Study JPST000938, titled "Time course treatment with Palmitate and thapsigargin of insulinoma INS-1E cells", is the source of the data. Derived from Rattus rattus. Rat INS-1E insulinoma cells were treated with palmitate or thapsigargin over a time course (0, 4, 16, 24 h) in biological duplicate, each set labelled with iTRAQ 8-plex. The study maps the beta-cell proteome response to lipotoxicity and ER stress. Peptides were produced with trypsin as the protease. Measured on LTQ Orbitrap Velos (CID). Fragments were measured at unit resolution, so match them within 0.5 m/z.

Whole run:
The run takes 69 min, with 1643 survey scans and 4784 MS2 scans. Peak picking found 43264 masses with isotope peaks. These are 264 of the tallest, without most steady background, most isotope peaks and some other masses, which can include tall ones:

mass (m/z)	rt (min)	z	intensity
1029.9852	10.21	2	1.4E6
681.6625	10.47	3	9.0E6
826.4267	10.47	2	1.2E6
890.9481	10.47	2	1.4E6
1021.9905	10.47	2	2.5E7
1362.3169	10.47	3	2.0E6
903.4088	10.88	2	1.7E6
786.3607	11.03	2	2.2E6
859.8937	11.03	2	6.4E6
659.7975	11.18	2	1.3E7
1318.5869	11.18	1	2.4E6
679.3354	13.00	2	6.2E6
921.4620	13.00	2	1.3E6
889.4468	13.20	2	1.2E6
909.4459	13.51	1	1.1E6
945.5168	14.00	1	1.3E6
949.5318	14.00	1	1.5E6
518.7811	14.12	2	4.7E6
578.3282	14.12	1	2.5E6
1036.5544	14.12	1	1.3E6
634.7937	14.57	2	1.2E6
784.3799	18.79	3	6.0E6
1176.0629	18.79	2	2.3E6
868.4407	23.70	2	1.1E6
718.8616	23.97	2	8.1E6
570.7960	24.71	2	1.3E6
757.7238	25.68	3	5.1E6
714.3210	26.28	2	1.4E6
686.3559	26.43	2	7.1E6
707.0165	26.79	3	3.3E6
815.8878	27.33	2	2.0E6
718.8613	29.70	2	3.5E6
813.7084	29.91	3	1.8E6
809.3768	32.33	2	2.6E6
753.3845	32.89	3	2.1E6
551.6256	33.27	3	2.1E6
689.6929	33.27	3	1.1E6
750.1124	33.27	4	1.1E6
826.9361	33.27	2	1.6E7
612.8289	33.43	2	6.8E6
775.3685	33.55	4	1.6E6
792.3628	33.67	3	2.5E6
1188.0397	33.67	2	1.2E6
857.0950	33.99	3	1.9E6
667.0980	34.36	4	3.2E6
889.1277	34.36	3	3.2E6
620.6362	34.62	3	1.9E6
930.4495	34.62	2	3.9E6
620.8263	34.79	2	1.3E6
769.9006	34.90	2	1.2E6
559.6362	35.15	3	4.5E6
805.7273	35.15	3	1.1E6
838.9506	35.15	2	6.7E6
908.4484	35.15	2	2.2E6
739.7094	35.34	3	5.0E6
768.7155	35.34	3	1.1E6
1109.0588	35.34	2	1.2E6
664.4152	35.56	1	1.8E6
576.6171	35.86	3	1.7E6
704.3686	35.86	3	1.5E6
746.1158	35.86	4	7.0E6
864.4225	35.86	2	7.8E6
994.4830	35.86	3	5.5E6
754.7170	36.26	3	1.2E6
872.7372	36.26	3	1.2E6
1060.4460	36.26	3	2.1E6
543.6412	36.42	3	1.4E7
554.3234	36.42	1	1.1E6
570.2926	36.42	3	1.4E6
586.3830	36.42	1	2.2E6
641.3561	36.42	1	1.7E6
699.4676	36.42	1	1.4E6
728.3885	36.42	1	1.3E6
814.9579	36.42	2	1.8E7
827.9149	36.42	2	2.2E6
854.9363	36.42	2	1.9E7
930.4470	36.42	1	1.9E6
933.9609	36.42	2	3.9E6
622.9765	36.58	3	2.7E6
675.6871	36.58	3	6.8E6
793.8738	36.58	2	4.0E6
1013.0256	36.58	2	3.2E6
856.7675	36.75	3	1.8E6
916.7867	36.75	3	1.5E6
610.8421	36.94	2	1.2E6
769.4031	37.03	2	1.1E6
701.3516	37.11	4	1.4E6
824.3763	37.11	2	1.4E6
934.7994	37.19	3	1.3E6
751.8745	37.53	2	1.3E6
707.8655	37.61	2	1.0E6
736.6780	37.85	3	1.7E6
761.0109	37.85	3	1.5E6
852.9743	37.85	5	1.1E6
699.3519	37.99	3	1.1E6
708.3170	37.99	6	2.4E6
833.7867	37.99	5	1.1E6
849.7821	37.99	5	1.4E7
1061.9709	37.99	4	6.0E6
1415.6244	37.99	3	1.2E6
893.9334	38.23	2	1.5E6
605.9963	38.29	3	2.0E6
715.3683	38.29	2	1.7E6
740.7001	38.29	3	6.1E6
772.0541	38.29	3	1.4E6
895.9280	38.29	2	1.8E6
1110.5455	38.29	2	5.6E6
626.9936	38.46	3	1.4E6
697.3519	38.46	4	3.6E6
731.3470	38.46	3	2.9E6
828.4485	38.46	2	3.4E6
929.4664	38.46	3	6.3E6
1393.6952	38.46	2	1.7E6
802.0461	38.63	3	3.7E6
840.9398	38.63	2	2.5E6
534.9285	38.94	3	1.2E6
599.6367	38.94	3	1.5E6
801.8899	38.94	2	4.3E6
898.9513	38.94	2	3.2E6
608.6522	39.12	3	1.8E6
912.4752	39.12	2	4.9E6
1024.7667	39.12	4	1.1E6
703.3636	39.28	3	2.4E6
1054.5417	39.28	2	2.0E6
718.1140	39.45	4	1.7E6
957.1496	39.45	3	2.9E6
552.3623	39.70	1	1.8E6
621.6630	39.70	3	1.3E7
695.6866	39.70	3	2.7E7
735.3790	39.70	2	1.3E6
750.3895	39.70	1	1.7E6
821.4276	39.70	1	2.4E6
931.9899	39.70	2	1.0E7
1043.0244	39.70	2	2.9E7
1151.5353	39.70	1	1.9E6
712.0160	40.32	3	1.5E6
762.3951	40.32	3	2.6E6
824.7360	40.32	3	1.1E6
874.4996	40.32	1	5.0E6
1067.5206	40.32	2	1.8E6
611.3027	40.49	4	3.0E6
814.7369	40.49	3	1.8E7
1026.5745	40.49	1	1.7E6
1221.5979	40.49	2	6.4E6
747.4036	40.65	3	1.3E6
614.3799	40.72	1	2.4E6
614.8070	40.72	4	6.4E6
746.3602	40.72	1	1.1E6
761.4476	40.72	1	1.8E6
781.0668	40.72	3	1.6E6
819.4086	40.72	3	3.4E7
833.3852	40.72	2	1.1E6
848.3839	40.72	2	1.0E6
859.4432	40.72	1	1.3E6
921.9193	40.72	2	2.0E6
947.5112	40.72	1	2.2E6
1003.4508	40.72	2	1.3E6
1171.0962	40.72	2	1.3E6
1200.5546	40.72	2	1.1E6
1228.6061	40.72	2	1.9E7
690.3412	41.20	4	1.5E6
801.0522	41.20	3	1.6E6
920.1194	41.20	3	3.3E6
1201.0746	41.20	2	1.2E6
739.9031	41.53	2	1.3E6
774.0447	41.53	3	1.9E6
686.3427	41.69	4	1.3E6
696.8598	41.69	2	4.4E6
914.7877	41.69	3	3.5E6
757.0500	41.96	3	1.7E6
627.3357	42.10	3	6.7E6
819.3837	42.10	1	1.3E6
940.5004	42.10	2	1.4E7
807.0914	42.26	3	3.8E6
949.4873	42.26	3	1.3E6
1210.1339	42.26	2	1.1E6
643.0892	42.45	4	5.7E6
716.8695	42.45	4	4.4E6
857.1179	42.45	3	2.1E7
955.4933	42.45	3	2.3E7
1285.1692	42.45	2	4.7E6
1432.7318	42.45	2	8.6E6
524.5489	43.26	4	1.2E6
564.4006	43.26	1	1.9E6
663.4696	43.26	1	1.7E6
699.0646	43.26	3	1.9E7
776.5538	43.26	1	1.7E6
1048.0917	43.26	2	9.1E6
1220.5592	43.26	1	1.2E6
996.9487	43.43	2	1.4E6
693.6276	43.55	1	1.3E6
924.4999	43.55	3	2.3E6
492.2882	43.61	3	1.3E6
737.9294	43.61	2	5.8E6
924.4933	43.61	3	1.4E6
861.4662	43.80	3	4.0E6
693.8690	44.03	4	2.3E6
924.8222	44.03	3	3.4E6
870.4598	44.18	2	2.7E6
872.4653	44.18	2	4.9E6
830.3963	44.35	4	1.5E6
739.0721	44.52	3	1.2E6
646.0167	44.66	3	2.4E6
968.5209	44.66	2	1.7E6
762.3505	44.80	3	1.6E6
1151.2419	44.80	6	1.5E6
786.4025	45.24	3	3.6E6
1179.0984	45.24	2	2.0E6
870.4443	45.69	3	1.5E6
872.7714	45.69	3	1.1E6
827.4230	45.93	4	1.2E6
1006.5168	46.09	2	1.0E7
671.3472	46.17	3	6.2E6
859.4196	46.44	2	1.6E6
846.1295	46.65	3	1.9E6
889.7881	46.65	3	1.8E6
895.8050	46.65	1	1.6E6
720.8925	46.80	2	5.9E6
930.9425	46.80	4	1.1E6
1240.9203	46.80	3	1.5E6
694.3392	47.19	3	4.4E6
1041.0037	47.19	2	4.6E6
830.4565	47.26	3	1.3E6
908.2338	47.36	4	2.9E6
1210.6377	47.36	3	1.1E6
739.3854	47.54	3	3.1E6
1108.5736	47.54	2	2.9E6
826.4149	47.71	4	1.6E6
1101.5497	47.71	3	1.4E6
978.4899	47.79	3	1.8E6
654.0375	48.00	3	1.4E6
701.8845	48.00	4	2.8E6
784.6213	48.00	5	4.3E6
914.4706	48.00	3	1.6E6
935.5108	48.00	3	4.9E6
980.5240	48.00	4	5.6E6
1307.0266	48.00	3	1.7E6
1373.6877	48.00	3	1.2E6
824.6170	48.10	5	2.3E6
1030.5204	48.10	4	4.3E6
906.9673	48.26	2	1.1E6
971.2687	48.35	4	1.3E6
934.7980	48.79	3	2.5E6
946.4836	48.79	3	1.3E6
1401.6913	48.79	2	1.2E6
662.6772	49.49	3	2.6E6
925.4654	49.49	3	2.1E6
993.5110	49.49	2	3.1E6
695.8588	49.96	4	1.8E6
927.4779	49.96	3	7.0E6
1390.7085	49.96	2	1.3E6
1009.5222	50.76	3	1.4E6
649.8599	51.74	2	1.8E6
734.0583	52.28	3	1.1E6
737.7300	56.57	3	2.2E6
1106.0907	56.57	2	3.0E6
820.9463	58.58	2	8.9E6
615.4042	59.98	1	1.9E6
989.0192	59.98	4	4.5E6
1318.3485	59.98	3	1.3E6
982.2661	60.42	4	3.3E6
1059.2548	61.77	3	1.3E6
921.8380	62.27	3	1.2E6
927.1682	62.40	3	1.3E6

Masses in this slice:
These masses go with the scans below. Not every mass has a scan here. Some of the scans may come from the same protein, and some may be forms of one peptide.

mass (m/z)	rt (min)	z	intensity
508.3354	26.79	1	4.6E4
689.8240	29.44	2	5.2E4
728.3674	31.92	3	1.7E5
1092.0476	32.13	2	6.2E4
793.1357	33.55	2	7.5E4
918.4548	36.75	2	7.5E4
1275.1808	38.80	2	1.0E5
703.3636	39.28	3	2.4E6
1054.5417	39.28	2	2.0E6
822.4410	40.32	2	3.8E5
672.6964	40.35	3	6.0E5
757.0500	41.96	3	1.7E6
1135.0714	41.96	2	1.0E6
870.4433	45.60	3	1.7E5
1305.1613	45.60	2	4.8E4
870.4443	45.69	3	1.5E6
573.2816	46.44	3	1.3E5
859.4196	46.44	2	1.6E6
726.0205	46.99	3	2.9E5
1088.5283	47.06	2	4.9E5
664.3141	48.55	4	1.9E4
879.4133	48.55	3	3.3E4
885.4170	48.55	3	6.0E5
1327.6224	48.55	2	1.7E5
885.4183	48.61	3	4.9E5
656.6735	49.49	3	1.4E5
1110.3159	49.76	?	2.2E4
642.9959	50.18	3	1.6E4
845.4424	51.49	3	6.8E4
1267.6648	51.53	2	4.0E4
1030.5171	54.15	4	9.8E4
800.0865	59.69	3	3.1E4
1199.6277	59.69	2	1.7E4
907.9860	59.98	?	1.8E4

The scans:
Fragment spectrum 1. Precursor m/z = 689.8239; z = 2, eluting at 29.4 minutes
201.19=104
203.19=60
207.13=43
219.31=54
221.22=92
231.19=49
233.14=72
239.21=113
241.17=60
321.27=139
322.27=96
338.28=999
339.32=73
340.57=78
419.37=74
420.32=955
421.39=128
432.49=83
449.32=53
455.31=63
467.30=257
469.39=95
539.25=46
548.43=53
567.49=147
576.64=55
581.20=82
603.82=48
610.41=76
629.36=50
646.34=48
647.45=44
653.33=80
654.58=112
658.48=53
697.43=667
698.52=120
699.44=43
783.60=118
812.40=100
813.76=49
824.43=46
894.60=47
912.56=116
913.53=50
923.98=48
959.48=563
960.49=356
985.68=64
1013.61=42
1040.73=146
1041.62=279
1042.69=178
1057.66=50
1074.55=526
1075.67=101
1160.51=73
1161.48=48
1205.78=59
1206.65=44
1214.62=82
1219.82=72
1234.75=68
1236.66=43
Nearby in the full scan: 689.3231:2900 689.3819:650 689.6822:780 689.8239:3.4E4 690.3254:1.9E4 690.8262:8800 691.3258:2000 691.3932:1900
Peak identities:
m/z 338.28: y2
m/z 467.30: y3
m/z 697.43: y5
m/z 812.40: y6
m/z 959.48: y7
m/z 420.32: b1
m/z 567.49: b2
m/z 783.60: b4
m/z 912.56: b5
m/z 1041.62: b6
m/z 321.27: y2-NH3
m/z 449.32: y3-H2O
m/z 894.60: b5-H2O
m/z 654.58: a3
m/z 1013.61: a6
m/z 421.39: b1 M+1
m/z 698.52: y5 M+1
m/z 913.53: b5 M+1
m/z 960.49: y7 M+1
m/z 1042.69: b6 M+1
Ranked matches: {"(itraq8)-DFDTEEYR": "99%"}
Protein: Poly [ADP-ribose] polymerase (Parp14, F1LZ05, Rattus norvegicus)

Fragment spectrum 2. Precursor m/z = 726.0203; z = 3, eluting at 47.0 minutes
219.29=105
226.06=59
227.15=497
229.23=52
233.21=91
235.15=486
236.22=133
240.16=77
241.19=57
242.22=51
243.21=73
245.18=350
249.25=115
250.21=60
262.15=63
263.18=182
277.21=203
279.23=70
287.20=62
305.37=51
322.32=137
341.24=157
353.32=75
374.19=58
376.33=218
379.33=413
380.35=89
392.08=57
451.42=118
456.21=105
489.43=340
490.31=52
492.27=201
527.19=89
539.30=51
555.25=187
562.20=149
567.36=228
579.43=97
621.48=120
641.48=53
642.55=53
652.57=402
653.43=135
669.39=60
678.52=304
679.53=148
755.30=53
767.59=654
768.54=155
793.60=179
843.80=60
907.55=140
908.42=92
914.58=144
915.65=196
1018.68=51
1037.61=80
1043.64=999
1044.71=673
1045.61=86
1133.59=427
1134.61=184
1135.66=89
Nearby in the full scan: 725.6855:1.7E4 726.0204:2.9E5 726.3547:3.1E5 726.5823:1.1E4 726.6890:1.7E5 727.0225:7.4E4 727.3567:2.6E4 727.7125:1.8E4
Peak identities:
m/z 322.32: y2
m/z 379.33: y3
m/z 492.27: y4
m/z 621.48: y5
m/z 678.52: y6
m/z 793.60: y7
m/z 907.55: y8
m/z 1133.59: y10
m/z 567.36: y10 2+
m/z 376.33: b1
m/z 489.43: b2
m/z 652.57: b3
m/z 767.59: b4
m/z 914.58: b5
m/z 1043.64: b6
m/z 380.35: y3 M+1
m/z 490.31: b2 M+1
m/z 653.43: b3 M+1
m/z 679.53: y6 M+1
m/z 768.54: b4 M+1
m/z 908.42: y8 M+1
m/z 1044.71: b6 M+1
m/z 1134.61: y10 M+1
Ranked matches: {"(itraq8)-ALYDFEPENDGELGFR": "99%"}
Protein: Endophilin-A2 (Sh3gl1, O35964, Rattus norvegicus)

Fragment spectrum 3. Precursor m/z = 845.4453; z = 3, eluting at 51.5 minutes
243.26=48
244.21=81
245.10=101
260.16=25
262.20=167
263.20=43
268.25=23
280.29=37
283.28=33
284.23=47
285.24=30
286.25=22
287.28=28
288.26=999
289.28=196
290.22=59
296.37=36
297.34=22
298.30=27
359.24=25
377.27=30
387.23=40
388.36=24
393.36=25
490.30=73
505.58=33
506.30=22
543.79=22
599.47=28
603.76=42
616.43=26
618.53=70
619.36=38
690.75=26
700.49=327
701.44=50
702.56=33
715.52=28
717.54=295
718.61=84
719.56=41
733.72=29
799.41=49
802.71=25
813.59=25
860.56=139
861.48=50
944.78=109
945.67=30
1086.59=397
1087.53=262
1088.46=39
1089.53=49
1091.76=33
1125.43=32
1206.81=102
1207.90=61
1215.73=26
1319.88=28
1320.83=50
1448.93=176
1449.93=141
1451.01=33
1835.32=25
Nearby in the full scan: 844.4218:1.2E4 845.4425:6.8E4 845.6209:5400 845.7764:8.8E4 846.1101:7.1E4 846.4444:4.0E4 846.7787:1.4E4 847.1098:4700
Peak identities:
m/z 288.26: y2
m/z 245.10: y4 2+
m/z 700.49: y6
m/z 860.56: y7
m/z 1086.59: y9
m/z 543.79: y9 2+
m/z 1215.73: y10
m/z 505.58: b2
m/z 618.53: b3
m/z 717.54: b4
m/z 944.78: b6
m/z 1091.76: b7
m/z 1206.81: b8
m/z 1319.88: b9
m/z 1448.93: b10
m/z 599.47: y10-H2O 2+
m/z 802.71: a5
m/z 701.44: y6 M+1
m/z 718.61: b4 M+1
m/z 861.48: y7 M+1
m/z 945.67: b6 M+1
m/z 1087.53: y9 M+1
m/z 1207.90: b8 M+1
m/z 1449.93: b10 M+1
Ranked matches: {"(itraq8)-SLLVINFDLEPEC(cam)PDAELR": "99%"}
Protein: A-kinase anchor protein SPHKAP (Sphkap, P0C6C0, Rattus norvegicus)

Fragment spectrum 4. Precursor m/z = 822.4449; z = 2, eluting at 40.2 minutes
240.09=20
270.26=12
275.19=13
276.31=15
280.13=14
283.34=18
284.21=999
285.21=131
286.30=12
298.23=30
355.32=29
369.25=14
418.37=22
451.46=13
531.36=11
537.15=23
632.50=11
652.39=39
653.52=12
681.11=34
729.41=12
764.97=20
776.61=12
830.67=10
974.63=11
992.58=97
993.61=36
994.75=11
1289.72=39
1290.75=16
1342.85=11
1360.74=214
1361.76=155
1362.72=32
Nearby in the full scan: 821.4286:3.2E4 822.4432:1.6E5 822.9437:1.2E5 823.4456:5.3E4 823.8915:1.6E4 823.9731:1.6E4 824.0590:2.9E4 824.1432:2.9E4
Peak identities:
m/z 284.21: y3
m/z 355.32: y4
m/z 652.39: y7
m/z 418.37: b1
m/z 632.50: b3
m/z 992.58: b7
m/z 1289.72: b10
m/z 1360.74: b11
m/z 974.63: b7-H2O
m/z 653.52: y7 M+1
m/z 993.61: b7 M+1
m/z 1290.75: b10 M+1
m/z 1361.76: b11 M+1
Ranked matches: {"(itraq8)-ILTGSSEPEAAPAP": "99%"}
Protein: ProSAAS (Pcsk1n, Q9QXU9, Rattus norvegicus)

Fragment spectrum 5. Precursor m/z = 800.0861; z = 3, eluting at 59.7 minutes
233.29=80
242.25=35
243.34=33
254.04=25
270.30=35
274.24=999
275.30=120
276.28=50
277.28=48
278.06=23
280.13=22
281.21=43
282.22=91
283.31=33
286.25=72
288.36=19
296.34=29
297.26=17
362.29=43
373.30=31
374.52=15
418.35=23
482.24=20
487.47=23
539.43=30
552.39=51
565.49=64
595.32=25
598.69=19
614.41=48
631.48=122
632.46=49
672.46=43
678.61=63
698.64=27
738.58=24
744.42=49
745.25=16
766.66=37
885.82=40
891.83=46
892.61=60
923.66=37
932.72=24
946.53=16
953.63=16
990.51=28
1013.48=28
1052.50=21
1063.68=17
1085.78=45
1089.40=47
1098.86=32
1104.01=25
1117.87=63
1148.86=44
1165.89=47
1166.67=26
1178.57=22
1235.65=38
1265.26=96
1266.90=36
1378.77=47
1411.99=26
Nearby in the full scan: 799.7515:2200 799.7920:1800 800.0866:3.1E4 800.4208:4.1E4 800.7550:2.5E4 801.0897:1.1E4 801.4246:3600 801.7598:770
Peak identities:
m/z 274.24: y2
m/z 373.30: y3
m/z 631.48: y5
m/z 744.42: y6
m/z 418.35: b1
m/z 565.49: b2
m/z 678.61: b3
m/z 1165.89: b7
m/z 1378.77: b9
m/z 614.41: y5-NH3
m/z 632.46: y5 M+1
m/z 745.25: y6 M+1
Ranked matches: {"(itraq8)-LFIDEENVNEFLEEVVR": "99%"}
Protein: Protein kintoun (Dnaaf2, Q5FVL7, Rattus norvegicus)

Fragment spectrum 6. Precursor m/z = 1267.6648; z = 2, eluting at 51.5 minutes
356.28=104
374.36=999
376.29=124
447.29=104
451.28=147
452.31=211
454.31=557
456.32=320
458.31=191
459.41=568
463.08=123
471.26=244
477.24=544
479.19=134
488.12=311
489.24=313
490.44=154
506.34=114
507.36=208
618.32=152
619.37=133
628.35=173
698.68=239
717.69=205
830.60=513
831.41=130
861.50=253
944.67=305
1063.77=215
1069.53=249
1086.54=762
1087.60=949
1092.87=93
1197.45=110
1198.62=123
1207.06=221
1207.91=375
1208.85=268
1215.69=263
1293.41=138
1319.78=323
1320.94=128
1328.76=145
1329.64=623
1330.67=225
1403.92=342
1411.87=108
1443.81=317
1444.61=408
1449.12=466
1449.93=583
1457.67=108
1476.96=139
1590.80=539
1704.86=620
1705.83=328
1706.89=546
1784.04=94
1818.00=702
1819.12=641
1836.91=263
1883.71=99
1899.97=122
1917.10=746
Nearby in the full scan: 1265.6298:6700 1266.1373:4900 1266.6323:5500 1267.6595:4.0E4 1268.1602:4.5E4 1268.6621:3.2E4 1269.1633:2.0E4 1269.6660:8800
The same neutral mass as scan 3, in a different charge state and at about the same time. The peaks in common include scan 3's b3, b4, b6, b9, b10, y9 and y10.
Peak identities:
m/z 488.12: y4
m/z 1086.54: y9
m/z 1215.69: y10
m/z 1328.76: y11
m/z 1443.81: y12
m/z 1590.80: y13
m/z 1704.86: y14
m/z 1818.00: y15
m/z 1917.10: y16
m/z 618.32: b3
m/z 717.69: b4
m/z 830.60: b5
m/z 944.67: b6
m/z 1319.78: b9
m/z 1449.12: b10
m/z 471.26: y4-NH3
m/z 1069.53: y9-NH3
m/z 1198.62: y10-NH3
m/z 1899.97: y16-NH3
m/z 477.24: a2
m/z 1063.77: a7
m/z 831.41: b5 M+1
m/z 1320.94: b9 M+1
m/z 1705.83: y14 M+1
m/z 1819.12: y15 M+1
Ranked matches: {"(itraq8)-SLLVINFDLEPEC(cam)PDAELR": "99%"}
Protein: A-kinase anchor protein SPHKAP (Sphkap, P0C6C0, Rattus norvegicus)

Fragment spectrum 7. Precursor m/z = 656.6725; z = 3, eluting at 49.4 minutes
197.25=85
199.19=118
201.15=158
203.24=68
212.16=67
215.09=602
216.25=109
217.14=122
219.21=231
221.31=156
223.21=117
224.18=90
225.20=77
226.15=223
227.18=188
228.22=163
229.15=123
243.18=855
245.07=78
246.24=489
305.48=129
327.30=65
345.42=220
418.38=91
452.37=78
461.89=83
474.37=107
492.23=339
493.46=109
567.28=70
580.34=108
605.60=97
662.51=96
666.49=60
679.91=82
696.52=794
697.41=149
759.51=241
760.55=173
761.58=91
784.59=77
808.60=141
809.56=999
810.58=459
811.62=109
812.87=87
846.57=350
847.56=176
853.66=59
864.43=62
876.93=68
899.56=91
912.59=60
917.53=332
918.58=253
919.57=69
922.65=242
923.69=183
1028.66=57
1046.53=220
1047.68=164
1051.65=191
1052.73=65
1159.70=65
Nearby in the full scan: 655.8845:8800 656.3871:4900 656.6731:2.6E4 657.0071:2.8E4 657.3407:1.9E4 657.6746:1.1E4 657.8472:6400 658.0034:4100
Peak identities:
m/z 246.24: y2
m/z 345.42: y3
m/z 492.23: y4
m/z 662.51: y6
m/z 759.51: y7
m/z 846.57: y8
m/z 917.53: y9
m/z 1046.53: y10
m/z 1159.70: y11
m/z 580.34: y11 2+
m/z 452.37: b1
m/z 567.28: b2
m/z 696.52: b3
m/z 809.56: b4
m/z 922.65: b5
m/z 1051.65: b6
m/z 327.30: y3-H2O
m/z 474.37: y4-H2O
m/z 899.56: y9-H2O
m/z 1028.66: y10-H2O
m/z 605.60: b8 2+ or y5
m/z 697.41: b3 M+1
m/z 810.58: b4 M+1
m/z 847.56: y8 M+1
m/z 923.69: b5 M+1
m/z 1047.68: y10 M+1
m/z 1052.73: b6 M+1
Ranked matches: {"(itraq8)-FDEILEASD(-h2o)GIM(ox)VAR": "60%", "(itraq8)-FDEILEAS(-h2o)DGIM(ox)VAR": "30%"}
Positional isomers that this scan does not fully resolve.
Protein: Pyruvate kinase PKM (Pkm, P11980, Rattus norvegicus)

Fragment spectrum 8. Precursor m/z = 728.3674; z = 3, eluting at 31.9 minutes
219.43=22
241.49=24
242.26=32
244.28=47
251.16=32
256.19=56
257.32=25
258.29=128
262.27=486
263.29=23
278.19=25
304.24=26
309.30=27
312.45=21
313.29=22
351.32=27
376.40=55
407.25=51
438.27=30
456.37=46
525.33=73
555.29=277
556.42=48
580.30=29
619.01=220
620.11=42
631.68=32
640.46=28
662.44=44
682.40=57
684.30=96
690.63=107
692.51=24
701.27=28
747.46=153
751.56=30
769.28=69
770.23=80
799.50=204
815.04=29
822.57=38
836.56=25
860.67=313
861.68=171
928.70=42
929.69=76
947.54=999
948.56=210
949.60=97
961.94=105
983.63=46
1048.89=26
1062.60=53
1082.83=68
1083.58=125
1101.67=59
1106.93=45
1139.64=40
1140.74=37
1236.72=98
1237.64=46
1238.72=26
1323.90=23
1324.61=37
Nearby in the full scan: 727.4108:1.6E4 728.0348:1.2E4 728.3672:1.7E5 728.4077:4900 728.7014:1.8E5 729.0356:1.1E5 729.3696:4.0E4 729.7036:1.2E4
Peak identities:
m/z 262.27: y2
m/z 555.29: y5
m/z 799.50: y7
m/z 928.70: y8
m/z 1139.64: y11
m/z 1236.72: y12
m/z 619.01: y12 2+
m/z 1323.90: y13
m/z 376.40: b1
m/z 690.63: b5
m/z 860.67: b7
m/z 947.54: b8
m/z 1101.67: b10
m/z 815.04: b15 2+
m/z 961.94: b18 2+
m/z 244.28: y2-H2O
m/z 929.69: b8-H2O
m/z 1083.58: b10-H2O
m/z 684.30: y6 or b13-H2O 2+
m/z 747.46: b6 or y15 2+
m/z 556.42: y5 M+1
m/z 861.68: b7 M+1
m/z 948.56: b8 M+1
m/z 1237.64: y12 M+1
Ranked matches: {"(itraq8)-AGDAAGISPGPGEDEPPVSR": "99%"}
Protein: Low-density lipoprotein receptor-related protein 11 (Lrp11, F1M753, Rattus norvegicus)

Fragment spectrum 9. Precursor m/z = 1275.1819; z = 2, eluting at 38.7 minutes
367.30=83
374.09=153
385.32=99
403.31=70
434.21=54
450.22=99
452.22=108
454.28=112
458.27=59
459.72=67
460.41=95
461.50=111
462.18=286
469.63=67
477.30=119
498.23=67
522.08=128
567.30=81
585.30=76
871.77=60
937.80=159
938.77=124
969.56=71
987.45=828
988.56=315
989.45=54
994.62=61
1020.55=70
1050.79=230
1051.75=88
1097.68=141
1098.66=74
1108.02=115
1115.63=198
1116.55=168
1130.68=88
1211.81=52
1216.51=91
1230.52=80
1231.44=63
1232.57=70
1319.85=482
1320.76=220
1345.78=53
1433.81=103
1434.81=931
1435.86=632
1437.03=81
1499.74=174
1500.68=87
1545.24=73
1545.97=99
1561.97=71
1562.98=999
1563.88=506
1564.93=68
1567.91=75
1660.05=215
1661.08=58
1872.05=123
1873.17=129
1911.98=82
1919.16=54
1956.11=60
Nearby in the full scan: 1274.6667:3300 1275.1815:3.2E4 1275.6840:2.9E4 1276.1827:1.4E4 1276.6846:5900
Peak identities:
m/z 403.31: y4
m/z 987.45: y10
m/z 1115.63: y11
m/z 1230.52: y12
m/z 1345.78: y13
m/z 1499.74: y15
m/z 937.80: b3
m/z 1050.79: b4
m/z 1319.85: b7
m/z 1434.81: b8
m/z 1562.98: b9
m/z 1660.05: b10
m/z 1872.05: b12
m/z 385.32: y4-H2O
m/z 969.56: y10-H2O
m/z 1097.68: y11-H2O
m/z 1545.97: b9-NH3
m/z 1956.11: b13-NH3
m/z 477.30: a2
m/z 988.56: y10 M+1
m/z 1051.75: b4 M+1
m/z 1116.55: y11 M+1
m/z 1231.44: y12 M+1
m/z 1320.76: b7 M+1
m/z 1435.86: b8 M+1
m/z 1500.68: y15 M+1
m/z 1563.88: b9 M+1
m/z 1661.08: b10 M+1
m/z 1873.17: b12 M+1
Ranked matches: {"(itraq8)-SLK(itraq8)LGPDDQPPDTSSPLSS": "99%"}
Protein: Distal membrane-arm assembly complex protein 2 (Dmac2, Q5I0I4, Rattus norvegicus)

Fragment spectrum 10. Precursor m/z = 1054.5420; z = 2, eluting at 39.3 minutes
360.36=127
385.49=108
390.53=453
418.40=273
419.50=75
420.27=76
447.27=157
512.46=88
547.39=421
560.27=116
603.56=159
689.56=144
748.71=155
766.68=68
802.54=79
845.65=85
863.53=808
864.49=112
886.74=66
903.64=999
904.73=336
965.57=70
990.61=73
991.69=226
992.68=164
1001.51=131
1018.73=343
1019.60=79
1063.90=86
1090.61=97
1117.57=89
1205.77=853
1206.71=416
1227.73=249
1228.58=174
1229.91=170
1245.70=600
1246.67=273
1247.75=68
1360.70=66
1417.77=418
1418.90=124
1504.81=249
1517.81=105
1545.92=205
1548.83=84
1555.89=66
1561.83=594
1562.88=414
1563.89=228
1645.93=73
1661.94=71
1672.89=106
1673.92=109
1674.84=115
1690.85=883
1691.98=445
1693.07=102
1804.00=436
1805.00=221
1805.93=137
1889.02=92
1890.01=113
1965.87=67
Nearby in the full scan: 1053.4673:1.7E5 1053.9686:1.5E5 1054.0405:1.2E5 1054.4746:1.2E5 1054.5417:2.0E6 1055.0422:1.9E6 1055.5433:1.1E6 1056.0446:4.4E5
Peak identities:
m/z 360.36: y4
m/z 447.27: y5
m/z 560.27: y6
m/z 689.56: y7
m/z 802.54: y8
m/z 903.64: y9
m/z 1018.73: y10
m/z 1117.57: y11
m/z 1245.70: y12
m/z 1360.70: y13
m/z 1417.77: y14
m/z 1504.81: y15
m/z 1561.83: y16
m/z 1690.85: y17
m/z 418.40: b1
m/z 547.39: b2
m/z 863.53: b6
m/z 991.69: b7
m/z 1090.61: b8
m/z 1205.77: b9
m/z 1548.83: b12
m/z 1661.94: b13
m/z 886.74: y9-NH3
m/z 1001.51: y10-NH3
m/z 1227.73: y12-H2O
m/z 1672.89: y17-H2O
m/z 390.53: a1
m/z 419.50: b1 M+1
m/z 864.49: b6 M+1
m/z 904.73: y9 M+1
m/z 992.68: b7 M+1
m/z 1019.60: y10 M+1
m/z 1206.71: b9 M+1
m/z 1228.58: y12-H2O M+1
m/z 1246.67: y12 M+1
m/z 1418.90: y14 M+1
m/z 1562.88: y16 M+1
m/z 1673.92: y17-H2O M+1
m/z 1691.98: y17 M+1
Ranked matches: {"(itraq8)-IEGSGDQVDTLELSGGAR": "99%"}
Protein: Dynamin-2 (Dnm2, P39052, Rattus norvegicus)

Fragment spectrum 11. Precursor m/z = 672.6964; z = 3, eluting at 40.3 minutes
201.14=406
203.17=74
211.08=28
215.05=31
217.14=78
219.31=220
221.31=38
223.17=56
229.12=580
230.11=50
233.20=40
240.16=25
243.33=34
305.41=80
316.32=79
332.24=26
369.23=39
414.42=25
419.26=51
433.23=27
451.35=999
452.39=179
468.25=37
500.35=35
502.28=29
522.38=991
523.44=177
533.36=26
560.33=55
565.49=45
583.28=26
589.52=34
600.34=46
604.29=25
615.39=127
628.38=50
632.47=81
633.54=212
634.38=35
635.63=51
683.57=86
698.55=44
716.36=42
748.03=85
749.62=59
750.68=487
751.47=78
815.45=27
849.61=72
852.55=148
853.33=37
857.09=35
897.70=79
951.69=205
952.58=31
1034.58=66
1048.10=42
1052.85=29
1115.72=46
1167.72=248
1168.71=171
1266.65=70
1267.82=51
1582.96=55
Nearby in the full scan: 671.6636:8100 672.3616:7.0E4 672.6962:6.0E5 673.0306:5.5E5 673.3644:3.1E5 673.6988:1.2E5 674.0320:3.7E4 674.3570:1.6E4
Peak identities:
m/z 451.35: y1
m/z 522.38: y2
m/z 750.68: y4
m/z 849.61: y5
m/z 533.36: y7 2+
m/z 583.28: y8 2+
m/z 565.49: b2
m/z 852.55: b5
m/z 951.69: b6
m/z 1167.72: b8
m/z 1266.65: b9
m/z 683.57: b10 2+
m/z 748.03: b11 2+
m/z 633.54: y3-H2O
m/z 1034.58: b7-H2O
m/z 523.44: y2 M+1
m/z 634.38: y3-H2O M+1
m/z 952.58: b6 M+1
m/z 1168.71: b8 M+1
m/z 1267.82: b9 M+1
Ranked matches: {"(itraq8)-M(ox)LDGDVTDVVEAK(itraq8)": "99%"}
Protein: Proprotein convertase subtilisin/kexin type 6 (Pcsk6, Q63415, Rattus norvegicus)

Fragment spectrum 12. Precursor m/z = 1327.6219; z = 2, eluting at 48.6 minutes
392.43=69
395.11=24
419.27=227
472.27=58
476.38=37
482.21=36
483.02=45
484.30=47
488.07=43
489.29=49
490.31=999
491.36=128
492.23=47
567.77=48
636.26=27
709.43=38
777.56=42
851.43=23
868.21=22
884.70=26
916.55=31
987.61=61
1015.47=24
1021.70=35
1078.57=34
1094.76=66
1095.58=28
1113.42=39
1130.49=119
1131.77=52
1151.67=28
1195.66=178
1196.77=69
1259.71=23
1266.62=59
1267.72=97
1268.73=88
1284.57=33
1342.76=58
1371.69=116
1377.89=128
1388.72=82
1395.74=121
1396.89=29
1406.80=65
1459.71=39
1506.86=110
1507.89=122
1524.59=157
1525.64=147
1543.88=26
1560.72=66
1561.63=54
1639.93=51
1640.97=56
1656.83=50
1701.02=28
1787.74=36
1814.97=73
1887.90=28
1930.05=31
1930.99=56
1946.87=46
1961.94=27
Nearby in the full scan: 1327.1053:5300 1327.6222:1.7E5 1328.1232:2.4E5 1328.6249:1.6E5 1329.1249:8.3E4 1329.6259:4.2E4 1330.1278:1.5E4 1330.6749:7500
Peak identities:
m/z 1195.66: y10
m/z 1266.62: y11
m/z 1395.74: y12
m/z 1524.59: y13
m/z 1946.87: y16
m/z 419.27: b1
m/z 490.31: b2
m/z 1015.47: b6
m/z 1130.49: b7
m/z 1259.71: b8
m/z 1388.72: b9
m/z 1459.71: b10
m/z 1560.72: b11
m/z 1506.86: y13-H2O
m/z 472.27: b2-H2O
m/z 851.43: b5-NH3
m/z 1113.42: b7-NH3
m/z 1371.69: b9-NH3
m/z 1814.97: b14-NH3
m/z 987.61: a6
m/z 491.36: b2 M+1
m/z 1196.77: y10 M+1
m/z 1396.89: y12 M+1
m/z 1525.64: y13 M+1
m/z 1561.63: b11 M+1
Ranked matches: {"(itraq8)-NAFAC(cam)FDEEATGTIQEDYLR": "99%"}
Protein: Myosin regulatory light chain 12B (Myl12b, P18666, Rattus norvegicus)

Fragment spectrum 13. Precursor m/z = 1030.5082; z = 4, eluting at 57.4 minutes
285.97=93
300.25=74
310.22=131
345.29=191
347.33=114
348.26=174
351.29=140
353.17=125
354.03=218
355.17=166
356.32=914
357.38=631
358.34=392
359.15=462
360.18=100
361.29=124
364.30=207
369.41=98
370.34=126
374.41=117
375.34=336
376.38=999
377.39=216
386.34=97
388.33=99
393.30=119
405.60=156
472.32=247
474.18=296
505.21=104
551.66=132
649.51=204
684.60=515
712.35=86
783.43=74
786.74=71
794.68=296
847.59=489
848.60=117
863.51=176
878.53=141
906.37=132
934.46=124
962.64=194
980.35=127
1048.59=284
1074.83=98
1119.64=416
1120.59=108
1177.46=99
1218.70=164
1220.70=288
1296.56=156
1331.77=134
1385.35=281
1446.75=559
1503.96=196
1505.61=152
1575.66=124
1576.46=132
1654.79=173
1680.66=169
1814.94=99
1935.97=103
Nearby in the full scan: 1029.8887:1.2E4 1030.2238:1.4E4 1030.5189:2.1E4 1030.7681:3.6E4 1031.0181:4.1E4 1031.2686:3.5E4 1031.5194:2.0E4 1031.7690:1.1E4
Peak identities:
m/z 345.29: y3
m/z 684.60: y6
m/z 847.59: y7
m/z 962.64: y8
m/z 376.38: b1
m/z 649.51: b4
m/z 863.51: b6
m/z 934.46: b7
m/z 1048.59: b8
m/z 1119.64: b9
m/z 1218.70: b10
m/z 1331.77: b11
m/z 1446.75: b12
m/z 1503.96: b13
m/z 348.26: a1
m/z 377.39: b1 M+1
m/z 848.60: y7 M+1
m/z 1120.59: b9 M+1
Ranked matches: {"(itraq8)-AEGSDVANAVLDGADC(cam)IM(ox)LSGETAK(itraq8)GDYPLEAVR": "90%"}
Protein: Pyruvate kinase PKM (Pkm, P11980, Rattus norvegicus)

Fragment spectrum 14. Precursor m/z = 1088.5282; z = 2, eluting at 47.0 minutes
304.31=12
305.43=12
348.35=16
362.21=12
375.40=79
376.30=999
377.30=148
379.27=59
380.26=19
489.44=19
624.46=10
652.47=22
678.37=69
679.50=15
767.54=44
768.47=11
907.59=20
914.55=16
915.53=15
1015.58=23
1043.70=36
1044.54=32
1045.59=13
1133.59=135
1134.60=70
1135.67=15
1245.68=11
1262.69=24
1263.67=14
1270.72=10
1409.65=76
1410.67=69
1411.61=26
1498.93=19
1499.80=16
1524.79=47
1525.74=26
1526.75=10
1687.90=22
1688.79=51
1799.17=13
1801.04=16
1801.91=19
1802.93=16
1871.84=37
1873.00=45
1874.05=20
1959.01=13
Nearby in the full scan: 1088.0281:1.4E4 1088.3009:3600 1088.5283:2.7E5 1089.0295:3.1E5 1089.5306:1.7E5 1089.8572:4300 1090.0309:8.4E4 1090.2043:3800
The same neutral mass as scan 2, at another charge and at about the same time. Shared peaks include that scan's b3, b4, b5, b6, y3, y6, y8 and y10.
Peak identities:
m/z 379.27: y3
m/z 678.37: y6
m/z 907.59: y8
m/z 1133.59: y10
m/z 1262.69: y11
m/z 1409.65: y12
m/z 1524.79: y13
m/z 1687.90: y14
m/z 376.30: b1
m/z 489.44: b2
m/z 652.47: b3
m/z 767.54: b4
m/z 914.55: b5
m/z 1043.70: b6
m/z 304.31: y2-H2O
m/z 348.35: a1
m/z 624.46: a3
m/z 1015.58: a6
m/z 377.30: b1 M+1
m/z 380.26: y3 M+1
m/z 679.50: y6 M+1
m/z 768.47: b4 M+1
m/z 1134.60: y10 M+1
m/z 1263.67: y11 M+1
m/z 1410.67: y12 M+1
m/z 1525.74: y13 M+1
Ranked matches: {"(itraq8)-ALYDFEPENDGELGFR": "99%"}
Protein: Endophilin-A2 (Sh3gl1, O35964, Rattus norvegicus)

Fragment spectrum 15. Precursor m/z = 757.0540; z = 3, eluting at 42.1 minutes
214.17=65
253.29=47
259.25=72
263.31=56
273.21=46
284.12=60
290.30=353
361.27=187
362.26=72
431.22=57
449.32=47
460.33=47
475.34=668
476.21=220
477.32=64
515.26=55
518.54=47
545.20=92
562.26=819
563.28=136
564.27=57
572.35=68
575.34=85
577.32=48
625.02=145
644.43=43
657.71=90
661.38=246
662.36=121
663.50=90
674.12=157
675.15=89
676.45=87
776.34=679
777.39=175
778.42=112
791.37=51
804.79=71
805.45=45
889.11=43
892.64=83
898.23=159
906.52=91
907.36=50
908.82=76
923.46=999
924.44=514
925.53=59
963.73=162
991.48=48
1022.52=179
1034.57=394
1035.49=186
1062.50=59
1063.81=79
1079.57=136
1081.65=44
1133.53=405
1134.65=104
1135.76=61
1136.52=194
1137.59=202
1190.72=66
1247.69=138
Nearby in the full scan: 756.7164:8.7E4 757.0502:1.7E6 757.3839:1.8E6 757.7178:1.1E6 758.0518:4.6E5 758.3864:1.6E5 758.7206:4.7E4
Peak identities:
m/z 290.30: y2
m/z 361.27: y3
m/z 475.34: y4
m/z 562.26: y5
m/z 661.38: y6
m/z 776.34: y7
m/z 923.46: y8
m/z 1022.52: y9
m/z 1079.57: y10
m/z 1136.52: y11
m/z 577.32: b4
m/z 676.45: b5
m/z 791.37: b6
m/z 892.64: b7
m/z 1034.57: b9
m/z 1133.53: b10
m/z 1190.72: b11
m/z 1247.69: b12
m/z 674.12: b13 2+
m/z 898.23: b17 2+
m/z 545.20: y5-NH3
m/z 644.43: y6-NH3
m/z 906.52: y8-NH3
m/z 1062.50: y10-NH3
m/z 889.11: b17-H2O 2+
m/z 476.21: y4 M+1
m/z 563.28: y5 M+1
m/z 662.36: y6 M+1
m/z 777.39: y7 M+1
m/z 907.36: y8-NH3 M+1
m/z 924.44: y8 M+1
m/z 1035.49: b9 M+1
m/z 1134.65: b10 M+1
Ranked matches: {"(itraq8)-GTGGVDTAAVGGVFDVSNADR": "99%"}
Protein: Creatine kinase B-type (Ckb, P07335, Rattus norvegicus)

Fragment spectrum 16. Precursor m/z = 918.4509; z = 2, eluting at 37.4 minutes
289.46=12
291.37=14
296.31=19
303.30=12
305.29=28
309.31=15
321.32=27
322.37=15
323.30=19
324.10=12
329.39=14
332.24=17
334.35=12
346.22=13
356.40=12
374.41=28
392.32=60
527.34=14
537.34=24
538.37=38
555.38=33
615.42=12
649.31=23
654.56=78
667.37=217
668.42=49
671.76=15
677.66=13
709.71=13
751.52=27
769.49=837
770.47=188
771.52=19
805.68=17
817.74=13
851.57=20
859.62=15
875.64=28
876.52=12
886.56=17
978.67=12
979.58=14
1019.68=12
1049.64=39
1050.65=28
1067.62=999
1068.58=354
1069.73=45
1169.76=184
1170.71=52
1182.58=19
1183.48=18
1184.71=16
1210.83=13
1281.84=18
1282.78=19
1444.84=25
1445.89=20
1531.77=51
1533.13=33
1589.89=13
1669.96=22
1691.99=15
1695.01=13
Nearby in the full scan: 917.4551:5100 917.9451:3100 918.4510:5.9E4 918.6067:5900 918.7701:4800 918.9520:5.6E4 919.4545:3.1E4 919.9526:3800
Peak identities:
m/z 538.37: y4
m/z 667.37: y5
m/z 1067.62: y9
m/z 1444.84: y12
m/z 392.32: b1
m/z 555.38: b2
m/z 654.56: b3
m/z 769.49: b4
m/z 1169.76: b8
m/z 649.31: y5-H2O
m/z 1049.64: y9-H2O
m/z 537.34: b2-H2O
m/z 751.52: b4-H2O
m/z 668.42: y5 M+1
m/z 770.47: b4 M+1
m/z 1068.58: y9 M+1
m/z 1170.71: b8 M+1
m/z 1445.89: y12 M+1
Ranked matches: {"(itraq8)-SYVDPSTDERLSY": "99%"}
Protein: Plectin (Plec, P30427, Rattus norvegicus)

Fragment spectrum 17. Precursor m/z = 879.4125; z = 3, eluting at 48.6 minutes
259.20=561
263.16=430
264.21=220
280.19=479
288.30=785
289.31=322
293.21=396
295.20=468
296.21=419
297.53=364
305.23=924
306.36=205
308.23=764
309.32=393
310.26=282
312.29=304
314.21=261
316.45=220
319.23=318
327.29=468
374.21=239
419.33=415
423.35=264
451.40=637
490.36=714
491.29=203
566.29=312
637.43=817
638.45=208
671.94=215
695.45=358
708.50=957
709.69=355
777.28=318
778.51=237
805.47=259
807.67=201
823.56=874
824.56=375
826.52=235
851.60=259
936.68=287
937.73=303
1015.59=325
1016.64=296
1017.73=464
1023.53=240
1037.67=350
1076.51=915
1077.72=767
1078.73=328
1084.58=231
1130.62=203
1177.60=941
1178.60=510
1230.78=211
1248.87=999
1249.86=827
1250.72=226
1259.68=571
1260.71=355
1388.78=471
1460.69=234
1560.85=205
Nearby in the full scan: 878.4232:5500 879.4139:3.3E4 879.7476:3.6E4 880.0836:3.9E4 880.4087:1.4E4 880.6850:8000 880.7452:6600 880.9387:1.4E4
Compared with scan 12, the neutral mass is about 18.01 Da lighter. Recurring here: that scan's b1, b2, b6, b7, b8, b9 and b11. Shifted by that mass: that scan's y10 to 1177.60.
Peak identities:
m/z 288.30: y2
m/z 451.40: y3
m/z 566.29: y4
m/z 695.45: y5
m/z 823.56: y6
m/z 936.68: y7
m/z 1076.51: y9
m/z 1177.60: y10
m/z 419.33: b1
m/z 490.36: b2
m/z 637.43: b3
m/z 708.50: b4
m/z 1015.59: b6
m/z 1130.62: b7
m/z 1259.68: b8
m/z 1388.78: b9
m/z 1560.85: b11
m/z 805.47: y6-H2O
m/z 1084.58: b17-H2O 2+
m/z 491.29: b2 M+1
m/z 638.45: b3 M+1
m/z 709.69: b4 M+1
m/z 824.56: y6 M+1
m/z 1178.60: y10 M+1
m/z 1260.71: b8 M+1
Ranked matches: {"(itraq8)-NAFAC(cam)FDEEATGT(-h2o)IQEDYLR": "55%", "(itraq8)-NAFAC(cam)FDEEAT(-h2o)GTIQEDYLR": "30%"}
Positional isomers that this scan does not fully resolve.
Protein: Myosin regulatory light chain 12B (Myl12b, P18666, Rattus norvegicus)

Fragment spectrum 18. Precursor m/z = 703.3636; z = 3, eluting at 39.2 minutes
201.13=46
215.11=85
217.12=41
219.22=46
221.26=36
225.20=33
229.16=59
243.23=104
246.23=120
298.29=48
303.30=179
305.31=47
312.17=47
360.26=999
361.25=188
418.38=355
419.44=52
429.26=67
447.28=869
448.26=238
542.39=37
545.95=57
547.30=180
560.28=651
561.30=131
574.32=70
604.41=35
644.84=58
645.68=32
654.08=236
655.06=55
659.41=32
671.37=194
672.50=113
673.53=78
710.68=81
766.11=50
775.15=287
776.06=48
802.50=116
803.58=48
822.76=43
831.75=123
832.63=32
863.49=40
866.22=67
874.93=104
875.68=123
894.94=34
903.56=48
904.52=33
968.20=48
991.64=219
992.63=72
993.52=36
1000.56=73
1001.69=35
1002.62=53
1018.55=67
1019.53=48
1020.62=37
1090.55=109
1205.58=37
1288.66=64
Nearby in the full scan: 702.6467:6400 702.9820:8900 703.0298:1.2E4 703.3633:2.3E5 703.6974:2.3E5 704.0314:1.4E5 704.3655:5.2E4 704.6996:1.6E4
The same neutral mass as scan 10, in a different charge state and at about the same time. Shared peaks include scan 10's b7, b8, b9, y4, y5, y6, y8 and y10.
Peak identities:
m/z 246.23: y2
m/z 303.30: y3
m/z 360.26: y4
m/z 447.28: y5
m/z 560.28: y6
m/z 802.50: y8
m/z 1018.55: y10
m/z 418.38: b1
m/z 547.30: b2
m/z 604.41: b3
m/z 863.49: b6
m/z 991.64: b7
m/z 1090.55: b8
m/z 1205.58: b9
m/z 654.08: b10 2+
m/z 710.68: b11 2+
m/z 775.15: b12 2+
m/z 831.75: b13 2+
m/z 874.93: b14 2+
m/z 229.16: y2-NH3
m/z 429.26: y5-H2O
m/z 542.39: y6-H2O
m/z 671.37: y7-H2O
m/z 1000.56: y10-H2O
m/z 1288.66: b10-H2O
m/z 644.84: b10-H2O 2+
m/z 361.25: y4 M+1
m/z 419.44: b1 M+1
m/z 448.26: y5 M+1
m/z 561.30: y6 M+1
m/z 803.58: y8 M+1
m/z 992.63: b7 M+1
m/z 1001.69: y10-H2O M+1
m/z 1019.53: y10 M+1
Ranked matches: {"(itraq8)-IEGSGDQVDTLELSGGAR": "99%"}
Protein: Dynamin-2 (Dnm2, P39052, Rattus norvegicus)

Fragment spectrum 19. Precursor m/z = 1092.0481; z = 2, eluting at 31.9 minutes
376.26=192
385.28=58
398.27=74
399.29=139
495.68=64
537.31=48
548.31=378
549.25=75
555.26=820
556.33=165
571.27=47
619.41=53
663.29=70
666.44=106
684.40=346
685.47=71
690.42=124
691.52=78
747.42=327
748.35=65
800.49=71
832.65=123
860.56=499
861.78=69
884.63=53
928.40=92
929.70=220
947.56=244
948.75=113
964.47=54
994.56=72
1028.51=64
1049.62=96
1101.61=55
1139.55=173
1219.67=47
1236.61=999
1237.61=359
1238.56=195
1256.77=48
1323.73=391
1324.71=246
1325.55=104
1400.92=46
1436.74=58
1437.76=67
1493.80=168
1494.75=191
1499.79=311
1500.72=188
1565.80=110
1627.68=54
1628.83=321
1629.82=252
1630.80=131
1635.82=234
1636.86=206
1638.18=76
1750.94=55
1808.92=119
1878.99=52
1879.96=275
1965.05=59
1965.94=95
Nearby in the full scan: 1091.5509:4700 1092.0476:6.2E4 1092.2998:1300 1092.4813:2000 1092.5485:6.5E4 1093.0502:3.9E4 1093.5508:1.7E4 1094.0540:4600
The same neutral mass as scan 8, at another charge and at about the same time. Recurring here: that scan's b7, b8, b10, y5, y8, y11, y12 and y13.
Peak identities:
m/z 555.26: y5
m/z 684.40: y6
m/z 928.40: y8
m/z 1139.55: y11
m/z 1236.61: y12
m/z 1323.73: y13
m/z 1436.74: y14
m/z 1493.80: y15
m/z 1635.82: y17
m/z 1750.94: y18
m/z 376.26: b1
m/z 548.31: b3
m/z 619.41: b4
m/z 690.42: b5
m/z 747.42: b6
m/z 860.56: b7
m/z 947.56: b8
m/z 1101.61: b10
m/z 1499.79: b14
m/z 1628.83: b15
m/z 537.31: y5-H2O
m/z 666.44: y6-H2O
m/z 1219.67: y12-NH3
m/z 832.65: a7
m/z 549.25: b3 M+1
m/z 556.33: y5 M+1
m/z 685.47: y6 M+1
m/z 748.35: b6 M+1
m/z 948.75: b8 M+1
m/z 1237.61: y12 M+1
m/z 1324.71: y13 M+1
m/z 1494.75: y15 M+1
m/z 1500.72: b14 M+1
m/z 1629.82: b15 M+1
m/z 1636.86: y17 M+1
Ranked matches: {"(itraq8)-AGDAAGISPGPGEDEPPVSR": "99%"}
Protein: Low-density lipoprotein receptor-related protein 11 (Lrp11, F1M753, Rattus norvegicus)

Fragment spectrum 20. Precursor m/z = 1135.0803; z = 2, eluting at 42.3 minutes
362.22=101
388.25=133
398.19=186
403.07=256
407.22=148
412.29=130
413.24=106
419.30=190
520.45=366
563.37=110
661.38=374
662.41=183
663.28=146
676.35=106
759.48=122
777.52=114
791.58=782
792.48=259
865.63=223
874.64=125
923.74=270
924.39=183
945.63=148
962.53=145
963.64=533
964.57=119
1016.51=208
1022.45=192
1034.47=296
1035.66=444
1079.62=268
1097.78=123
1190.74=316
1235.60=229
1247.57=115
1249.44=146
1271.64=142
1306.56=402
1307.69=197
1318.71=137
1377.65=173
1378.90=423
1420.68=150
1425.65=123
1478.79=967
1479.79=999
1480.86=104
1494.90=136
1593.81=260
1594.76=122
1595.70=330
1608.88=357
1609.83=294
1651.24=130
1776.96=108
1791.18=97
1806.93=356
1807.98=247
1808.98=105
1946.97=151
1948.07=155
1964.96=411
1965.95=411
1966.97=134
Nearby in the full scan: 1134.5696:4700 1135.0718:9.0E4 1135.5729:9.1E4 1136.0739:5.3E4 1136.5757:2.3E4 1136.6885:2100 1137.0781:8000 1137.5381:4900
The same neutral mass as scan 15, at another charge and at about the same time. Recurring here: scan 15's b5, b6, b9, b11, b12, y6, y9 and y10.
Peak identities:
m/z 661.38: y6
m/z 1022.45: y9
m/z 1079.62: y10
m/z 1235.60: y12
m/z 1306.56: y13
m/z 1377.65: y14
m/z 1478.79: y15
m/z 1593.81: y16
m/z 1806.93: y19
m/z 362.22: b1
m/z 520.45: b3
m/z 676.35: b5
m/z 791.58: b6
m/z 963.64: b8
m/z 1034.47: b9
m/z 1190.74: b11
m/z 1247.57: b12
m/z 1608.88: b15
m/z 759.48: y7-NH3
m/z 874.64: b7-H2O
m/z 945.63: b8-H2O
m/z 1016.51: b9-H2O
m/z 1776.96: b17-H2O
m/z 662.41: y6 M+1
m/z 792.48: b6 M+1
m/z 964.57: b8 M+1
m/z 1307.69: y13 M+1
m/z 1479.79: y15 M+1
m/z 1594.76: y16 M+1
m/z 1609.83: b15 M+1
m/z 1807.98: y19 M+1
Ranked matches: {"(itraq8)-GTGGVDTAAVGGVFDVSNADR": "90%"}
Protein: Creatine kinase B-type (Ckb, P07335, Rattus norvegicus)

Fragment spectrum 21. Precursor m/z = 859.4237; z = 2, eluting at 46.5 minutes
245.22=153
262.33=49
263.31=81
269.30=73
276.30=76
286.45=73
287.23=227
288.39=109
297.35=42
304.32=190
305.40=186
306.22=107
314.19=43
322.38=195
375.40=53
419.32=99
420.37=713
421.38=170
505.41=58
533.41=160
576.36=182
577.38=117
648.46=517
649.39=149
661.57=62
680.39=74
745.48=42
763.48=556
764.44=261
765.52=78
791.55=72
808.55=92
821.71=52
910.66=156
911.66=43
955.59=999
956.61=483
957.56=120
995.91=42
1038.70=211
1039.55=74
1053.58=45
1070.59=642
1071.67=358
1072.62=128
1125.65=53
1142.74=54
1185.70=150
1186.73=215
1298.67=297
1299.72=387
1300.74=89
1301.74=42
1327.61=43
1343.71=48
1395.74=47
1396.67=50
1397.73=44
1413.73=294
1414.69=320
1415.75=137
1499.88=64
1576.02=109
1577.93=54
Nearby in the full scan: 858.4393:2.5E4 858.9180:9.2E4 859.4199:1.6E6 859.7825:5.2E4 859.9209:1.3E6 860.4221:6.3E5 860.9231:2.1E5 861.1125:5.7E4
Peak identities:
m/z 262.33: y2
m/z 375.40: y3
m/z 680.39: y5
m/z 808.55: y6
m/z 955.59: y7
m/z 1070.59: y8
m/z 1185.70: y9
m/z 1298.67: y10
m/z 420.37: b1
m/z 533.41: b2
m/z 648.46: b3
m/z 763.48: b4
m/z 910.66: b5
m/z 1038.70: b6
m/z 1125.65: b7
m/z 1343.71: b8
m/z 245.22: y2-NH3
m/z 576.36: y4-NH3
m/z 791.55: y6-NH3
m/z 1053.58: y8-NH3
m/z 745.48: b4-H2O
m/z 505.41: a2
m/z 421.38: b1 M+1
m/z 649.39: b3 M+1
m/z 764.44: b4 M+1
m/z 911.66: b5 M+1
m/z 956.61: y7 M+1
m/z 1039.55: b6 M+1
m/z 1071.67: y8 M+1
Ranked matches: {"(itraq8)-DLDDFQSW(diox)LSR": "90%"}
Protein: Spectrin beta chain (Sptbn1, A6JQC5, Rattus norvegicus)

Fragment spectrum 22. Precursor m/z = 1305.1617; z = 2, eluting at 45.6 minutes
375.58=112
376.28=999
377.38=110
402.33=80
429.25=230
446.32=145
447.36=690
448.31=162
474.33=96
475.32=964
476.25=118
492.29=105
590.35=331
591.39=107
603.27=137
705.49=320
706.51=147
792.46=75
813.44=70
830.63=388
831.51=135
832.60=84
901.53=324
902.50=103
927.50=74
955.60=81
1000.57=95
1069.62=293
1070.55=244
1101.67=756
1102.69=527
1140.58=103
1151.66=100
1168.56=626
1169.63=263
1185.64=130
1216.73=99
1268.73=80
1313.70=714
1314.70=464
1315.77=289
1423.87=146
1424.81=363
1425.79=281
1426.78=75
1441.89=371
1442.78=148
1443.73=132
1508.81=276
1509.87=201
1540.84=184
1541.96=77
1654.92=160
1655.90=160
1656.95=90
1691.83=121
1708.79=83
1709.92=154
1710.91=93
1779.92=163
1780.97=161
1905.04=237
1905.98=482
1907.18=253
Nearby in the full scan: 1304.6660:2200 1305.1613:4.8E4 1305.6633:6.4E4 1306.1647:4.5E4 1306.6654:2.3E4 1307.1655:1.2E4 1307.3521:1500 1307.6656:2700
Peak identities:
m/z 402.33: y3
m/z 830.63: y6
m/z 901.53: y7
m/z 1000.57: y8
m/z 1101.67: y9
m/z 1216.73: y10
m/z 1313.70: y11
m/z 1441.89: y12
m/z 1540.84: y13
m/z 1654.92: y14
m/z 1905.04: y16
m/z 376.28: b1
m/z 475.32: b2
m/z 590.35: b3
m/z 705.49: b4
m/z 792.46: b5
m/z 955.60: b6
m/z 1069.62: b7
m/z 1168.56: b8
m/z 1508.81: b11
m/z 1708.79: b13
m/z 1779.92: b14
m/z 603.27: y4-NH3
m/z 813.44: y6-NH3
m/z 1423.87: y12-H2O
m/z 1424.81: y12-NH3
m/z 1151.66: b8-NH3
m/z 1691.83: b13-NH3
m/z 447.36: a2
m/z 927.50: a6
m/z 1140.58: a8
m/z 1268.73: a9
m/z 377.38: b1 M+1
m/z 476.25: b2 M+1
m/z 591.39: b3 M+1
m/z 706.51: b4 M+1
m/z 831.51: y6 M+1
m/z 902.50: y7 M+1
m/z 1070.55: b7 M+1
m/z 1102.69: y9 M+1
m/z 1169.63: b8 M+1
m/z 1314.70: y11 M+1
m/z 1425.79: y12-NH3 M+1
m/z 1442.78: y12 M+1
m/z 1509.87: b11 M+1
m/z 1541.96: y13 M+1
m/z 1655.90: y14 M+1
m/z 1780.97: b14 M+1
Ranked matches: {"(itraq8)-AVDDSYNVQPDTVAPIW(diox)NLR": "85%"}
Protein: Sulfite oxidase, mitochondrial (Suox, Q07116, Rattus norvegicus)

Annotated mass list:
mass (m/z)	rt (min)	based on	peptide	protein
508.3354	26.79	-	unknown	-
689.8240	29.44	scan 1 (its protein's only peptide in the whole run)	(itraq8)-DFDTEEYR	Parp14 (rests on one peptide)
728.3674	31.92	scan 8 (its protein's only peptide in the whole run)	(itraq8)-AGDAAGISPGPGEDEPPVSR	Lrp11 (rests on one peptide)
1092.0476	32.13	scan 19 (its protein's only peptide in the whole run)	(itraq8)-AGDAAGISPGPGEDEPPVSR	Lrp11 (rests on one peptide)
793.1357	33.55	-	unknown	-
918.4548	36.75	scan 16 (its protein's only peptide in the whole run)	(itraq8)-SYVDPSTDERLSY	Plec (rests on one peptide)
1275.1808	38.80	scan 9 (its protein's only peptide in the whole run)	(itraq8)-SLK(itraq8)LGPDDQPPDTSSPLSS	Dmac2 (rests on one peptide)
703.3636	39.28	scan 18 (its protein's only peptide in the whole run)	(itraq8)-IEGSGDQVDTLELSGGAR	Dnm2 (rests on one peptide)
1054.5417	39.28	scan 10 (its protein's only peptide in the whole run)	(itraq8)-IEGSGDQVDTLELSGGAR	Dnm2 (rests on one peptide)
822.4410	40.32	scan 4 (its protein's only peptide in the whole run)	(itraq8)-ILTGSSEPEAAPAP	Pcsk1n (rests on one peptide)
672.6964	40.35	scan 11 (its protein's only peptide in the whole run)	(itraq8)-M(ox)LDGDVTDVVEAK(itraq8)	Pcsk6 (rests on one peptide)
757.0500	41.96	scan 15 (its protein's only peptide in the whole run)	(itraq8)-GTGGVDTAAVGGVFDVSNADR	Ckb (rests on one peptide)
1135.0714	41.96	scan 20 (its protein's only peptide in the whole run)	(itraq8)-GTGGVDTAAVGGVFDVSNADR	Ckb (rests on one peptide)
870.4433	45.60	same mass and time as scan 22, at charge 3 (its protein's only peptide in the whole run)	(itraq8)-AVDDSYNVQPDTVAPIW(diox)NLR	Suox (rests on one peptide)
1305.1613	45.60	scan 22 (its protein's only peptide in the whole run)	(itraq8)-AVDDSYNVQPDTVAPIW(diox)NLR	Suox (rests on one peptide)
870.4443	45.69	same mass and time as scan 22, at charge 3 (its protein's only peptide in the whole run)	(itraq8)-AVDDSYNVQPDTVAPIW(diox)NLR	Suox (rests on one peptide)
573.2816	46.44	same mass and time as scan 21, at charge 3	(itraq8)-DLDDFQSW(diox)LSR	Sptbn1
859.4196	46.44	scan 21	(itraq8)-DLDDFQSW(diox)LSR	Sptbn1
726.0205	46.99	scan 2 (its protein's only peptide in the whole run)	(itraq8)-ALYDFEPENDGELGFR	Sh3gl1 (rests on one peptide)
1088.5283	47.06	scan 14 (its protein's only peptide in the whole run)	(itraq8)-ALYDFEPENDGELGFR	Sh3gl1 (rests on one peptide)
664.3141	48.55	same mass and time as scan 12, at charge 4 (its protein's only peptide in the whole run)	(itraq8)-NAFAC(cam)FDEEATGTIQEDYLR	Myl12b (rests on one peptide)
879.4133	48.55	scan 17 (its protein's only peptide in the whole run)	(itraq8)-NAFAC(cam)FDEEATGT(-h2o)IQEDYLR (site uncertain)	Myl12b (rests on one peptide)
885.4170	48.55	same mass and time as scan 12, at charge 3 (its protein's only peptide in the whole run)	(itraq8)-NAFAC(cam)FDEEATGTIQEDYLR	Myl12b (rests on one peptide)
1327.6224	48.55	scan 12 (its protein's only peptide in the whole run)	(itraq8)-NAFAC(cam)FDEEATGTIQEDYLR	Myl12b (rests on one peptide)
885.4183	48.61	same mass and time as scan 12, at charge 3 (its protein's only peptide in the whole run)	(itraq8)-NAFAC(cam)FDEEATGTIQEDYLR	Myl12b (rests on one peptide)
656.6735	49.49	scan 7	(itraq8)-FDEILEASD(-h2o)GIM(ox)VAR (site uncertain)	Pkm
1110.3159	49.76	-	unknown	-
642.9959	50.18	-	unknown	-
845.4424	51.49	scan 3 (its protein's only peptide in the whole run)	(itraq8)-SLLVINFDLEPEC(cam)PDAELR	Sphkap (rests on one peptide)
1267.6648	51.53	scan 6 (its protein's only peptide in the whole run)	(itraq8)-SLLVINFDLEPEC(cam)PDAELR	Sphkap (rests on one peptide)
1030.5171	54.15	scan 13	(itraq8)-AEGSDVANAVLDGADC(cam)IM(ox)LSGETAK(itraq8)GDYPLEAVR	Pkm
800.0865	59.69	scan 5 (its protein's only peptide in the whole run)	(itraq8)-LFIDEENVNEFLEEVVR	Dnaaf2 (rests on one peptide)
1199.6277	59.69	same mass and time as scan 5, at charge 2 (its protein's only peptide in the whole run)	(itraq8)-LFIDEENVNEFLEEVVR	Dnaaf2 (rests on one peptide)
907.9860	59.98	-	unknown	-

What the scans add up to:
- Scans 7 and 13: 2 peptides of Pyruvate kinase PKM (Pkm, P11980, Rattus norvegicus). These scans cover residues 280-294 and 343-376 of its 531 residues.